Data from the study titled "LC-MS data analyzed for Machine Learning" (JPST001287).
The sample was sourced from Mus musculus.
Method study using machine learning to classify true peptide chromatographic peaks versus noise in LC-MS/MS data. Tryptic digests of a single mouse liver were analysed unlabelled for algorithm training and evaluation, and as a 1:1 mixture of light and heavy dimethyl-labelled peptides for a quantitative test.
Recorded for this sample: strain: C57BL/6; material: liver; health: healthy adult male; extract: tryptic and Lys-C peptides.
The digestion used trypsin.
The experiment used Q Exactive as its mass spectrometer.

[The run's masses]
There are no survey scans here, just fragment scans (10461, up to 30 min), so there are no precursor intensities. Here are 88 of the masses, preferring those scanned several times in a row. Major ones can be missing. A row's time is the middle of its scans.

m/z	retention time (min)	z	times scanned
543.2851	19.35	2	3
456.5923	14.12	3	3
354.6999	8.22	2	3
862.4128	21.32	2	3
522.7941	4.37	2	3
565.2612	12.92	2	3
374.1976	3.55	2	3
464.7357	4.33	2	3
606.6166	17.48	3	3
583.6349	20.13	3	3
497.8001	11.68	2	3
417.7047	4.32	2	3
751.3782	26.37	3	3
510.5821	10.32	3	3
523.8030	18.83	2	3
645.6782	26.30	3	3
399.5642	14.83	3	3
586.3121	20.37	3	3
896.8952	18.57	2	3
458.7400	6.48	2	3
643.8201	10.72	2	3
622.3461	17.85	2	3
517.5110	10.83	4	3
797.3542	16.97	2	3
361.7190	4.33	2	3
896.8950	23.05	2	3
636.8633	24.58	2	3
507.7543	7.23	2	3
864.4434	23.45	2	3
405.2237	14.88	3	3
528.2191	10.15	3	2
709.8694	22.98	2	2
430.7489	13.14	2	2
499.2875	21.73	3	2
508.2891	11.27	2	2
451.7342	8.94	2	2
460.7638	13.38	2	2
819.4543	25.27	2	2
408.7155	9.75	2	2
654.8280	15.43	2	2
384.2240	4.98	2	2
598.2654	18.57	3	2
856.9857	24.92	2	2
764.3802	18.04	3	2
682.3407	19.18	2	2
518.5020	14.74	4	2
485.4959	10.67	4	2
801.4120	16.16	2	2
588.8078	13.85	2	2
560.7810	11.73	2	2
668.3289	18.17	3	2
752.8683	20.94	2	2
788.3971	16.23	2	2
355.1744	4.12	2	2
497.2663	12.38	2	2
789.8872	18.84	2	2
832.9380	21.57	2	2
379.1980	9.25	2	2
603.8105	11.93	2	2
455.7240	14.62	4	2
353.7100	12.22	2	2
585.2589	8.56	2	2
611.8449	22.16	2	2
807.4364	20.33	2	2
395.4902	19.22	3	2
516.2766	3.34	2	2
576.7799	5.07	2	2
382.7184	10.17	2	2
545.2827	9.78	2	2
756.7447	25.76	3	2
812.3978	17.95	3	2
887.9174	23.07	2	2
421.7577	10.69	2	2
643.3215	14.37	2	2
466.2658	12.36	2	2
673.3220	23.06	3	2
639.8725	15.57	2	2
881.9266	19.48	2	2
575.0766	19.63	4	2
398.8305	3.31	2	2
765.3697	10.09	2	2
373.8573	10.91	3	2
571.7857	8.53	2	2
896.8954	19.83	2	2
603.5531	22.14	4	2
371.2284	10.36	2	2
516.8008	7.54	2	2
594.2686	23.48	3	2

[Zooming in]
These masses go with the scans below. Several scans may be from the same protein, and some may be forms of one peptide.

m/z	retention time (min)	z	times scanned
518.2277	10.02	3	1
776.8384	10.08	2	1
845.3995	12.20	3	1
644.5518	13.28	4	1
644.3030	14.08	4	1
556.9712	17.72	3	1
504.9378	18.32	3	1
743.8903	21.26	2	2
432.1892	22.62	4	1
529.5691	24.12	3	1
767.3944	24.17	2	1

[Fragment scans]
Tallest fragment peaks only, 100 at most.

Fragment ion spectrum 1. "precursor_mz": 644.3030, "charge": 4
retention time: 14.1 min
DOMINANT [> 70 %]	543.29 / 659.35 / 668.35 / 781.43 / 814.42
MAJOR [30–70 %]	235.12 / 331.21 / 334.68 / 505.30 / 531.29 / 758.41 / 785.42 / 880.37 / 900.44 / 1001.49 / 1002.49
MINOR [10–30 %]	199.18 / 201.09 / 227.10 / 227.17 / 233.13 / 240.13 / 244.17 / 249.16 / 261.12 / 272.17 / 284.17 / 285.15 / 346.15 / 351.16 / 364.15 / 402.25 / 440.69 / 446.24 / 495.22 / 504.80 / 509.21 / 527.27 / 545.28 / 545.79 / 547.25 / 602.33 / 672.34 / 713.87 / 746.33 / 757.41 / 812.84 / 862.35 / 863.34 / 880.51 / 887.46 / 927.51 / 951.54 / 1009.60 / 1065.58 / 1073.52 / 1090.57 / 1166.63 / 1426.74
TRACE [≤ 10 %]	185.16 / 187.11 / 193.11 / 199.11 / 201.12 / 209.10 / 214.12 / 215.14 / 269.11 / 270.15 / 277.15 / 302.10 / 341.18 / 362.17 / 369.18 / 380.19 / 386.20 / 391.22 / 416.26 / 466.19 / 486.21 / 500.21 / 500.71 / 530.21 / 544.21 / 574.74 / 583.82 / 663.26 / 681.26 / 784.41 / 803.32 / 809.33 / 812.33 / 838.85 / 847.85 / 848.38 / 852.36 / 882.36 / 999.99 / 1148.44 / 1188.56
Candidate sequences:
1) HPEMADQAHMPYTNAVIHEVQR (0.99)
Protein: Cytochrome P450 2D9 (Cyp2d9, P11714)
Peak identities:
mz,ion
402.25,y3
531.29,y4
668.35,y5
334.68,y5++
781.43,y6
391.22,y6++
880.51,y7
951.54,y8
1065.58,y9
1166.63,y10
583.82,y10++
1426.74,y12
713.87,y12++
235.12,b2
681.26,b6
809.33,b7
880.37,b8
440.69,b8++
509.21,b9++
574.74,b10++
812.33,b14++
847.85,b15++
346.15,b3-H2O
663.26,b6-H2O
862.35,b8-H2O
863.34,b8-NH3
500.21,b9-H2O++
803.32,b14-H2O++
838.85,b15-H2O++
852.36,a8
362.17,internal PYT
380.19,internal IHE
386.20,internal TNAV
544.21,internal PEMAD
547.25,internal PYTNA
500.71,b9-H2O++ M+1
812.84,b14++ M+1
Another precursor seems to contribute: VNADEVGGEALGR [z=2] - b2 214.12, b3 285.15, y6 602.33, y7 659.35, y8 758.41, y9 887.46, y10 1002.49, y11 1073.52

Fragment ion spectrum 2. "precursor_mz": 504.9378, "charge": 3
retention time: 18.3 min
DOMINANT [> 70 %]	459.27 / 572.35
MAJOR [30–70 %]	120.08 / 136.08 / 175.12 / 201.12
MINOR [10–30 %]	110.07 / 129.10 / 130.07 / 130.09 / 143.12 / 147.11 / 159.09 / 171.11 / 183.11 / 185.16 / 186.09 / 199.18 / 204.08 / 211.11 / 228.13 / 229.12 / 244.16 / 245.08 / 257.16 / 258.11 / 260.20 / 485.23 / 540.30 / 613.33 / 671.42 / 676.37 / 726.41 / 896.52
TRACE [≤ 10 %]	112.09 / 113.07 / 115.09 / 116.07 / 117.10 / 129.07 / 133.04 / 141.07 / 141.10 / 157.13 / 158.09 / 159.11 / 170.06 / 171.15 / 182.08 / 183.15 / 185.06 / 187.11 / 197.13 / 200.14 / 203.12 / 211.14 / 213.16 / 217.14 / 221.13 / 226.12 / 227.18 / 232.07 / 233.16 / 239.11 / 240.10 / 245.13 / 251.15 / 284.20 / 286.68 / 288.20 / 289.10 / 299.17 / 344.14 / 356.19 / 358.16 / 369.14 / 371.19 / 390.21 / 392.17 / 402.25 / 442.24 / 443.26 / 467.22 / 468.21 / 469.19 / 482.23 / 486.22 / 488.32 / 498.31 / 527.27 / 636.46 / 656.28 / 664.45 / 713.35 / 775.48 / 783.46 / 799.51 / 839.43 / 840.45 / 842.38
Candidate sequences:
1) VQQEIDEVIGQVR (0.99)
Protein: Cytochrome P450 2D9 (Cyp2d9, P11714)
Peak identities:
mz,ion
175.12,y1
402.25,y3
459.27,y4
572.35,y5
286.68,y5++
671.42,y6
228.13,b2
356.19,b3
485.23,b4
713.35,b6
842.38,b7
158.09,y1-NH3
257.16,y2-NH3
442.24,y4-NH3
211.11,b2-NH3
467.22,b4-H2O
468.21,b4-NH3
200.14,a2
299.17,internal IGQ
344.14,internal DEV
358.16,internal EID
371.19,internal QEI
486.22,internal QEID
112.09,imm R-NH3

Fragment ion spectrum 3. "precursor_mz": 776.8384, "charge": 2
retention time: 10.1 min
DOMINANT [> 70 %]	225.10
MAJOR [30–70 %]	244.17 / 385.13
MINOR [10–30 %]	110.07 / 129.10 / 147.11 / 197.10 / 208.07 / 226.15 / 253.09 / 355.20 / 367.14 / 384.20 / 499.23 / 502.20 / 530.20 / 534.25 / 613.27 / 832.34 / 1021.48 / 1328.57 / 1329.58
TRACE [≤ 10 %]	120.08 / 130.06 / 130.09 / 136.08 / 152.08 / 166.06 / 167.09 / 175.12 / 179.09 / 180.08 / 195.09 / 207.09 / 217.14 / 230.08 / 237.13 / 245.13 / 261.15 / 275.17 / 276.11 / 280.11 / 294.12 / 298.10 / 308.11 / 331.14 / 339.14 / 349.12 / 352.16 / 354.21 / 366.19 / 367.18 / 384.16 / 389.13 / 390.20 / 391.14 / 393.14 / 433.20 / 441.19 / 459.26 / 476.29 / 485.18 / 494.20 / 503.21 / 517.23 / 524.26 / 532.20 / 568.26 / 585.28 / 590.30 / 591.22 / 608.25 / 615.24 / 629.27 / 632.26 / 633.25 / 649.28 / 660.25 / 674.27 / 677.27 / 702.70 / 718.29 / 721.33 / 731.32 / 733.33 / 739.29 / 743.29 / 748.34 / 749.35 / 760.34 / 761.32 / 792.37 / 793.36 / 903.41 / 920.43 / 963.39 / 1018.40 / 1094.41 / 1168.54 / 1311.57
Candidate sequences:
1) SHC(cam)FTQAMMSQPK (0.99)
Protein: Phosphatidylethanolamine N-methyltransferase (Pemt, Q61907)
Peak identities:
mz,ion
147.11,y1
244.17,y2
459.26,y4
590.30,y5
721.33,y6
792.37,y7
920.43,y8
1021.48,y9
1168.54,y10
1328.57,y11
733.33,y12++
225.10,b2
385.13,b3
532.20,b4
633.25,b5
832.34,b7
963.39,b8
1094.41,b9
591.22,b10++
129.10,y1-H2O
130.09,y1-NH3
226.15,y2-H2O
354.21,y3-H2O
355.20,y3-NH3
352.16,y6-H2O++
903.41,y8-NH3
1311.57,y11-NH3
207.09,b2-H2O
615.24,b5-H2O
743.29,b6-H2O
197.10,a2
280.11,internal C(cam)F-CO
298.10,internal HC(cam)
308.11,internal C(cam)F
331.14,internal QAM
110.07,imm H
120.08,imm F

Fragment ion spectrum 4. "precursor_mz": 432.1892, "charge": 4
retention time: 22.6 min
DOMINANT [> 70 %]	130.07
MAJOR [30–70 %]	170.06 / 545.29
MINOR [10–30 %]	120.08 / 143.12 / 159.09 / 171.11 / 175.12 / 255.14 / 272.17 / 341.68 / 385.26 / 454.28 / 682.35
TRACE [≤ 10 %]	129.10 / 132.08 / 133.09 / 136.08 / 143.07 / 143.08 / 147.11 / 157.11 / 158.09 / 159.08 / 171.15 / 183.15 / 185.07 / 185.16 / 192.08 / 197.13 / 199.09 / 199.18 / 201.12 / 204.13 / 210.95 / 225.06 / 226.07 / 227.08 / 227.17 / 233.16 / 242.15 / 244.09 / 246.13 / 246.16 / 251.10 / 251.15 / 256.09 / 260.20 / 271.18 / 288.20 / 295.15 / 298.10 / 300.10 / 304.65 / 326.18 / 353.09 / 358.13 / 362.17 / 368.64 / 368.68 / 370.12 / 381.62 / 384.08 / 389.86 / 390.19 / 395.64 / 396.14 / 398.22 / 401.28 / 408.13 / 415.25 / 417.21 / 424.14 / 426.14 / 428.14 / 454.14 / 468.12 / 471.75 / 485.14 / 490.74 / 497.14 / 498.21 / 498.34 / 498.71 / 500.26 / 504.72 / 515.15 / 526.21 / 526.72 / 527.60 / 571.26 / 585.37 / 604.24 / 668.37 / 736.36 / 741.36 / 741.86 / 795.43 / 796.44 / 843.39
Candidate sequences: no peptide assigned

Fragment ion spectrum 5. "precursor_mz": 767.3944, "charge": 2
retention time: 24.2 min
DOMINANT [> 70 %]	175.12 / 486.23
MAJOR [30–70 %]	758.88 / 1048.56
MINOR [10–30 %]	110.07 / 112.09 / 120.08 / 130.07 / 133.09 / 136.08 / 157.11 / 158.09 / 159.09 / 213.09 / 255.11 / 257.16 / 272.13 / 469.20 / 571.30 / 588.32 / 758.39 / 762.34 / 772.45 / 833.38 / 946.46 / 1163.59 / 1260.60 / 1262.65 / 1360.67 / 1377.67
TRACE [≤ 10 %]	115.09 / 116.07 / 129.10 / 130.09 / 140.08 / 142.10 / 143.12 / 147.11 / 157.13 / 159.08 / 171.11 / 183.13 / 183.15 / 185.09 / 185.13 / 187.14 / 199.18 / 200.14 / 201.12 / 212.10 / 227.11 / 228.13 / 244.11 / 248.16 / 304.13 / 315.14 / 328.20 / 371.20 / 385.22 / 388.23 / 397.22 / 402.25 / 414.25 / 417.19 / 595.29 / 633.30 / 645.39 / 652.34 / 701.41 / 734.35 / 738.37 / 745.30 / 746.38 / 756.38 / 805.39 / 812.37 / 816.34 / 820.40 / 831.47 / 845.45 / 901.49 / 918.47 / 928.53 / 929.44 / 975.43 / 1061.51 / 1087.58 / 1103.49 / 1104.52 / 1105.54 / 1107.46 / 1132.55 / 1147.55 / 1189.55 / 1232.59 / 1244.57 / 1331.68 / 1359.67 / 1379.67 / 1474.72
Candidate sequences:
1) RDVDFEAIWGAVR (0.99)
Protein: Uricase (Uox, P25688)
Peak identities:
mz,ion
175.12,y1
402.25,y4
588.32,y5
701.41,y6
772.45,y7
901.49,y8
1048.56,y9
1163.59,y10
1262.65,y11
1377.67,y12
272.13,b2
371.20,b3
486.23,b4
633.30,b5
762.34,b6
833.38,b7
417.19,b7++
946.46,b8
1132.55,b9
1189.55,b10
595.29,b10++
1260.60,b11
1359.67,b12
157.11,y1-H2O
158.09,y1-NH3
257.16,y2-NH3
328.20,y3-NH3
385.22,y4-NH3
571.30,y5-NH3
255.11,b2-NH3
469.20,b4-NH3
929.44,b8-NH3
734.35,a6
805.39,a7
918.47,a8
1331.68,a12
758.39,precursor-H2O++
758.88,precursor-NH3++
143.12,internal AV-CO
157.13,internal AI-CO
171.11,internal AV
185.13,internal AI
228.13,internal GAV
244.11,internal WG
315.14,internal WGA
112.09,imm R-NH3
120.08,imm F
159.09,imm W
1360.67,b12 M+1
Another precursor seems to contribute: EYRPSLVLELGAYC(cam)GYSAVR [z=3] - y6 652.34, y7 812.37, b7 845.45, y8 975.43, b9 1087.58, y10 1103.49

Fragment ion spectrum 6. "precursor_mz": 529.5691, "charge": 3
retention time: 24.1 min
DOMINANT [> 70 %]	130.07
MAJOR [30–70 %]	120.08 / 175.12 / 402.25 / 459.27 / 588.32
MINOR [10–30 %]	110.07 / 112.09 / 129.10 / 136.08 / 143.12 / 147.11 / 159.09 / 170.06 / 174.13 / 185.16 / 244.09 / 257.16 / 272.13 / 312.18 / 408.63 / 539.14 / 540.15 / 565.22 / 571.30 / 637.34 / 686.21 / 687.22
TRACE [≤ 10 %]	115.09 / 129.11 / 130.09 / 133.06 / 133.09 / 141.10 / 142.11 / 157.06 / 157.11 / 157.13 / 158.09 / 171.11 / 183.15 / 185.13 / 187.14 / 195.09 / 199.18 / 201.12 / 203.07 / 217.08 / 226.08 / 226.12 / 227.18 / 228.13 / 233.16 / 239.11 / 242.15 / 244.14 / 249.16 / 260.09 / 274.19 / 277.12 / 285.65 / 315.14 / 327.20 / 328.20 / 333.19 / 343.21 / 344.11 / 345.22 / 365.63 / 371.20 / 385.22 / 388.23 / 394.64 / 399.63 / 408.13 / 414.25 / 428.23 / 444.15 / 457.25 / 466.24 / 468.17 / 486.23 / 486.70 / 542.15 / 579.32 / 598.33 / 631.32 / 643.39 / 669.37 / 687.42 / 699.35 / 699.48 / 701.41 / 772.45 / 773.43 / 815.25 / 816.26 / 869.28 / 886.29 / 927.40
Against scan 5, the neutral mass is about 52.91 Da heavier. Shared peaks include scan 5's b2, b3, y1, y4, y5, y6 and y7. Shifted by that mass: that scan's b4 to 539.14, b5 to 686.21, b6 to 815.25, b7 to 886.29.
Candidate sequences:
1) RDVDFEAIWGAVR plus an iron(III) ion in place of three protons (+52.911 Da), site not determined (0.90)
Protein: Uricase (Uox, P25688)
Peak identities:
mz,ion
175.12,y1
274.19,y2
345.22,y3
402.25,y4
588.32,y5
701.41,y6
772.45,y7
272.13,b2
371.20,b3
539.14,b4
686.21,b5
815.25,b6
408.13,b6++
886.29,b7
157.11,y1-H2O
158.09,y1-NH3
257.16,y2-NH3
328.20,y3-NH3
385.22,y4-NH3
571.30,y5-NH3
129.11,a1
244.14,a2
343.21,a3
228.13,internal GAV
315.14,internal WGA
428.23,internal AIWG
112.09,imm R-NH3
120.08,imm F
159.09,imm W

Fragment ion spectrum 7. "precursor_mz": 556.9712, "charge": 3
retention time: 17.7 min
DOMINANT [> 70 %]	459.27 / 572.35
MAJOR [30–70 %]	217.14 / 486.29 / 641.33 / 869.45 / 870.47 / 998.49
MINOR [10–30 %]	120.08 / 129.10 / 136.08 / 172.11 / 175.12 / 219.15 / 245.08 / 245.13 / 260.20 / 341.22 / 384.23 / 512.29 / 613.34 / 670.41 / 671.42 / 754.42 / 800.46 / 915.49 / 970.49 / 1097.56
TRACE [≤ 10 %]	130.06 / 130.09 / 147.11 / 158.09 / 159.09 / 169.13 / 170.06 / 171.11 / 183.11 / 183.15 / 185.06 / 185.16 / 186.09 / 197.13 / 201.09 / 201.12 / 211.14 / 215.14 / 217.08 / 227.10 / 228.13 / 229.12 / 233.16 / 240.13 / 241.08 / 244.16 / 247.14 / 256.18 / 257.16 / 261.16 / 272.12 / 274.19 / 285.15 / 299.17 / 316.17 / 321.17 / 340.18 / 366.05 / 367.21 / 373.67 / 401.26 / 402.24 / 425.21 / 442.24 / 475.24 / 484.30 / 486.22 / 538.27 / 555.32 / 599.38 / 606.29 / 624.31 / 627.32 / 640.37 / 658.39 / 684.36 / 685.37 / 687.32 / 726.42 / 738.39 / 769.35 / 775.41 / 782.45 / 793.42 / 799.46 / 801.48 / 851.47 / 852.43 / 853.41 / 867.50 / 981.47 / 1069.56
Against scan 2, this peptide measures about 156.10 Da heavier. Shared peaks include scan 2's y1, y3, y4, y5 and y6. Moved by the same mass: that scan's b2 to 384.23 (b3 here), b3 to 512.29 (b4 here), b4 to 641.33 (b5 here), b6 to 869.45 (b7 here), b7 to 998.49 (b8 here).
Candidate sequences:
1) RVQQEIDEVIGQVR (0.99)
Protein: Cytochrome P450 2D9 (Cyp2d9, P11714)
Peak identities:
mz,ion
175.12,y1
274.19,y2
402.24,y3
459.27,y4
572.35,y5
671.42,y6
800.46,y7
915.49,y8
256.18,b2
384.23,b3
512.29,b4
641.33,b5
321.17,b5++
754.42,b6
869.45,b7
998.49,b8
1097.56,b9
158.09,y1-NH3
257.16,y2-NH3
442.24,y4-NH3
555.32,y5-NH3
782.45,y7-H2O
120.08,b2-NH3++
367.21,b3-NH3
624.31,b5-NH3
981.47,b8-NH3
484.30,a4
613.34,a5
726.42,a6
970.49,a8
1069.56,a9
171.11,internal IG
186.09,internal GQ
201.12,internal ID-CO
217.08,internal DE-CO
228.13,internal VQ
229.12,internal ID
245.08,internal DE
285.15,internal GQV
299.17,internal IGQ
486.22,internal QEID

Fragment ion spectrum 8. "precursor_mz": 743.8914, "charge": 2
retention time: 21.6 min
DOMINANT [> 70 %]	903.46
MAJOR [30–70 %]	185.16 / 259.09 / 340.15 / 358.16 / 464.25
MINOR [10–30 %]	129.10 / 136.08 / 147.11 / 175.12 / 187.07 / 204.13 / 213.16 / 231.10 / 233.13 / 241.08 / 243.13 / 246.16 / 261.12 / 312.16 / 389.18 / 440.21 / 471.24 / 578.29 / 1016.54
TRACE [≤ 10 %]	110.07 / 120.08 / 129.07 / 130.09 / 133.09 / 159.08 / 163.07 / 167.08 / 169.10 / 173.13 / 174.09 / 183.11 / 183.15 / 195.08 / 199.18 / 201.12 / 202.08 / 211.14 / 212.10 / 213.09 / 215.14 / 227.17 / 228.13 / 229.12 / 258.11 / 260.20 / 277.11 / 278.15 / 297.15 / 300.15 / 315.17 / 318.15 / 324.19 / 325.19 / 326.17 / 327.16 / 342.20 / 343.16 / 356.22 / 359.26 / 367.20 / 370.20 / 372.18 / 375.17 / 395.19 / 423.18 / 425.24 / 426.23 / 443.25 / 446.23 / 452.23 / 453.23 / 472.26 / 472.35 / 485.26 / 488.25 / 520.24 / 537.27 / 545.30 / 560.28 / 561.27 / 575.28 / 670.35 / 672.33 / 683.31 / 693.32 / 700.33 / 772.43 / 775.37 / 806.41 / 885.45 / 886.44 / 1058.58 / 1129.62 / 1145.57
Candidate sequences:
1) EEVLLPLDNPYGK (0.99)
Protein: Uricase (Uox, P25688)
Peak identities:
mz,ion
147.11,y1
204.13,y2
367.20,y3
464.25,y4
578.29,y5
693.32,y6
806.41,y7
903.46,y8
452.23,y8++
1016.54,y9
1129.62,y10
259.09,b2
358.16,b3
471.24,b4
129.10,y1-H2O
130.09,y1-NH3
561.27,y5-NH3
395.19,y7-NH3++
885.45,y8-H2O
886.44,y8-NH3
241.08,b2-H2O
340.15,b3-H2O
453.23,b4-H2O
231.10,a2
443.25,a4
183.15,internal LP-CO
185.16,internal VL-CO
199.18,internal LL-CO
201.12,internal EV-CO
211.14,internal LP
212.10,internal NP
213.16,internal VL
227.17,internal LL
229.12,internal EV
233.13,internal PY-CO
261.12,internal PY
318.15,internal PYG
324.19,internal EVL-H2O
326.17,internal PLD
342.20,internal EVL
343.16,internal LDN
375.17,internal NPY
440.21,internal PLDN
537.27,internal PLDNP
700.33,internal PLDNPY
136.08,imm Y

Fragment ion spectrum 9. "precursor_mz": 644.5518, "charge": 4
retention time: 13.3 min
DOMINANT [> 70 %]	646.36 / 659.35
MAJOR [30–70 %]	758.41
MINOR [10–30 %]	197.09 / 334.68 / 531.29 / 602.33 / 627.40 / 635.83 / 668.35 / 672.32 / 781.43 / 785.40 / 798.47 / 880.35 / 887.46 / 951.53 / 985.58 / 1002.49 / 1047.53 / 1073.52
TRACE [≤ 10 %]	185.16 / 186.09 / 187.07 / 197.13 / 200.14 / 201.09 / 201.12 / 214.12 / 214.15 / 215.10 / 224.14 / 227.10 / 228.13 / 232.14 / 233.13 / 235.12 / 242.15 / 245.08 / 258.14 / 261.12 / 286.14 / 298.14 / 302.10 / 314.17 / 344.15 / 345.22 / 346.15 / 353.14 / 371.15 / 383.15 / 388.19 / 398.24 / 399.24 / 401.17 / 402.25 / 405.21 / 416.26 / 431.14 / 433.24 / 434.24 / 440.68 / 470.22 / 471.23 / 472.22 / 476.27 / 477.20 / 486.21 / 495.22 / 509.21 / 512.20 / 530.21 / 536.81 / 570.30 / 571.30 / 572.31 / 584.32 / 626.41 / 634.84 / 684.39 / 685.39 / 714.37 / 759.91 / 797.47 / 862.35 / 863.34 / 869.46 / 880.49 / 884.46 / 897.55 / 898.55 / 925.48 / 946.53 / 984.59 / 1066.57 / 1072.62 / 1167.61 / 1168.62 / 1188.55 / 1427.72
Compared with scan 1, this peptide measures about 1.00 Da heavier. Recurring here: that scan's b9++, y3, y4, y5, y5++, y6, y7 and y8. Moved by the same mass, divided by the ion's charge: that scan's y9 to 1066.57, y10 to 1167.61, y10++ to 584.32, y12 to 1427.72, y12++ to 714.37.
Candidate sequences:
1) HPEMADQAHMPYTN(deam)AVIHEVQR (0.99)
Protein: Cytochrome P450 2D9 (Cyp2d9, P11714)
Peak identities:
mz,ion
402.25,y3
531.29,y4
668.35,y5
334.68,y5++
781.43,y6
880.49,y7
951.53,y8
476.27,y8++
1066.57,y9
1167.61,y10
584.32,y10++
1427.72,y12
714.37,y12++
235.12,b2
880.35,b8
440.68,b8++
509.21,b9++
346.15,b3-H2O
477.20,b4-H2O
862.35,b8-H2O
863.34,b8-NH3

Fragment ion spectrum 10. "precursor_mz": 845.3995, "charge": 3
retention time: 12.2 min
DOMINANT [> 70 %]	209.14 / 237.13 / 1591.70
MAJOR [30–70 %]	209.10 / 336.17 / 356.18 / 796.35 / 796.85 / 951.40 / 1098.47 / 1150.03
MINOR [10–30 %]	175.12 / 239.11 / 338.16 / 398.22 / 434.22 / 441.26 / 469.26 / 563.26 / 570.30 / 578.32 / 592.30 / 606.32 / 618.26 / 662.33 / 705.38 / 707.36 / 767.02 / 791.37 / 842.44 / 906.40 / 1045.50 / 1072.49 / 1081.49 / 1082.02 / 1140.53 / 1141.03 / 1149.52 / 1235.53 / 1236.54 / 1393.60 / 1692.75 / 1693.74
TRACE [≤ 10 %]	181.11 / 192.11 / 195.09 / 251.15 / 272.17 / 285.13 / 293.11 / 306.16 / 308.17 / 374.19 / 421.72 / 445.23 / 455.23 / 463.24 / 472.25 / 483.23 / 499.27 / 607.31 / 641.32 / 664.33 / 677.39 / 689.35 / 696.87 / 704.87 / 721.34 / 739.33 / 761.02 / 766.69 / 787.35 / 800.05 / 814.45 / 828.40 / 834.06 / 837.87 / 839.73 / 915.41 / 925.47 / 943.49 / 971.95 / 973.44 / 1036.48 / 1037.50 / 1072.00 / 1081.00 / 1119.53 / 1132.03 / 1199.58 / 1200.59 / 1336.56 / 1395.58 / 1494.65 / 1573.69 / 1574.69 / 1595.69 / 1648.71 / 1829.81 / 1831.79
Candidate sequences:
1) HVHAFIHTPTGTHFC(cam)EVEQMR (0.99)
Protein: Uricase (Uox, P25688)
Peak identities:
mz,ion
175.12,y1
306.16,y2
434.22,y3
563.26,y4
662.33,y5
791.37,y6
951.40,y7
1098.47,y8
1235.53,y9
618.26,y9++
1336.56,y10
1393.60,y11
1494.65,y12
1591.70,y13
796.35,y13++
1692.75,y14
1829.81,y15
915.41,y15++
971.95,y16++
1045.50,y17++
1081.00,y18++
1149.52,y19++
766.69,y19+++
237.13,b2
374.19,b3
445.23,b4
592.30,b5
705.38,b6
842.44,b7
421.72,b7++
943.49,b8
472.25,b8++
1573.69,y13-H2O
1574.69,y13-NH3
787.35,y13-H2O++
837.87,y14-H2O++
906.40,y15-H2O++
1036.48,y17-H2O++
1072.00,y18-H2O++
1072.49,y18-NH3++
1140.53,y19-H2O++
1141.03,y19-NH3++
356.18,b3-H2O
925.47,b8-H2O
463.24,b8-H2O++
641.32,b12-H2O++
209.14,a2
677.39,a6
839.73,precursor-NH3+++
181.11,internal HA-CO
209.10,internal HA
239.11,internal HT
251.15,internal IH
285.13,internal HF
308.17,internal VHA
336.17,internal HTP
398.22,internal FIH
469.26,internal HAFI
499.27,internal FIHT
767.02,y19+++ M+1
796.85,y13++ M+1
1081.49,y18++ M+1
1150.03,y19++ M+1
1236.54,y9 M+1
1693.74,y14 M+1

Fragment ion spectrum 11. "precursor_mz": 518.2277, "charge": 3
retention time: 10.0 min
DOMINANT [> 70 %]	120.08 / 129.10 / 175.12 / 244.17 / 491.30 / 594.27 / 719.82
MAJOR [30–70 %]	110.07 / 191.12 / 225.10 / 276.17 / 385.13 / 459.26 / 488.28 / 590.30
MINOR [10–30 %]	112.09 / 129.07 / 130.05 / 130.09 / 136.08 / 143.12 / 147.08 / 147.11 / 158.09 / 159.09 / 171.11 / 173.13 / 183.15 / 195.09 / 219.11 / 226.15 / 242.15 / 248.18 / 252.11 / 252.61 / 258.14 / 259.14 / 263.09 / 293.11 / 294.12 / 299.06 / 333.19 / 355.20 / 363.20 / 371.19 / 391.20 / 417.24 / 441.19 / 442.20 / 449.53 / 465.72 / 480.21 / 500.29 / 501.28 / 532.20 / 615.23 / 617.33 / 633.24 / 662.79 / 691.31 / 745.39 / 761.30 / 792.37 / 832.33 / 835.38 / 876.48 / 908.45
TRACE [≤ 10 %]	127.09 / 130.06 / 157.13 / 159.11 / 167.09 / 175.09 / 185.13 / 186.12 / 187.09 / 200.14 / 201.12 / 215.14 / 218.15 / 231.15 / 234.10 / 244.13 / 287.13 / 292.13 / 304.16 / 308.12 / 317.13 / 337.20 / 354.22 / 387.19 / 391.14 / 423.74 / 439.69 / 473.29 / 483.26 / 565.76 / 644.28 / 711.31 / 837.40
The same neutral mass as scan 3, in a different charge state and at about the same time. Recurring here: scan 3's b4, b5, b7, y1, y2, y4, y5 and y7.
Candidate sequences:
1) SHC(cam)FTQAMMSQPK (0.99)
Protein: Phosphatidylethanolamine N-methyltransferase (Pemt, Q61907)
Peak identities:
mz,ion
147.11,y1
244.17,y2
459.26,y4
590.30,y5
792.37,y7
225.10,b2
385.13,b3
532.20,b4
633.24,b5
317.13,b5++
761.30,b6
832.33,b7
129.10,y1-H2O
130.09,y1-NH3
226.15,y2-H2O
354.22,y3-H2O
355.20,y3-NH3
287.13,y5-NH3++
615.23,b5-H2O
308.12,b5-H2O++
110.07,imm H
120.08,imm F

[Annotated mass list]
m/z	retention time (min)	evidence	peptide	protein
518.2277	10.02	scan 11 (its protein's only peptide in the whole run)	SHC(cam)FTQAMMSQPK	Pemt (rests on one peptide)
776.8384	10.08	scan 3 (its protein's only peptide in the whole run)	SHC(cam)FTQAMMSQPK	Pemt (rests on one peptide)
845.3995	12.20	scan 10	HVHAFIHTPTGTHFC(cam)EVEQMR	Uox
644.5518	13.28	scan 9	HPEMADQAHMPYTN(deam)AVIHEVQR	Cyp2d9
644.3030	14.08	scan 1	HPEMADQAHMPYTNAVIHEVQR	Cyp2d9
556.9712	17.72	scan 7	RVQQEIDEVIGQVR	Cyp2d9
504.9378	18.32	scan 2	VQQEIDEVIGQVR	Cyp2d9
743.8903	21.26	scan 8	EEVLLPLDNPYGK	Uox
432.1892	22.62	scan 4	unknown	-
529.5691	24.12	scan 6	RDVDFEAIWGAVR and an iron(III) ion in place of three protons (+52.911 Da), position not fixed by the fragments	Uox
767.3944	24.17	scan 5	RDVDFEAIWGAVR	Uox

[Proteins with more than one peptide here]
- Scans 1, 2, 7 and 9: 3 peptides of Cytochrome P450 2D9 (Cyp2d9, P11714). These scans cover residues 333-368 of its 504 residues.
- Scans 5, 6, 8 and 10: 3 peptides of Uricase (Uox, P25688). These scans cover residues 127-147, 202-214 and 278-290 of its 303 residues.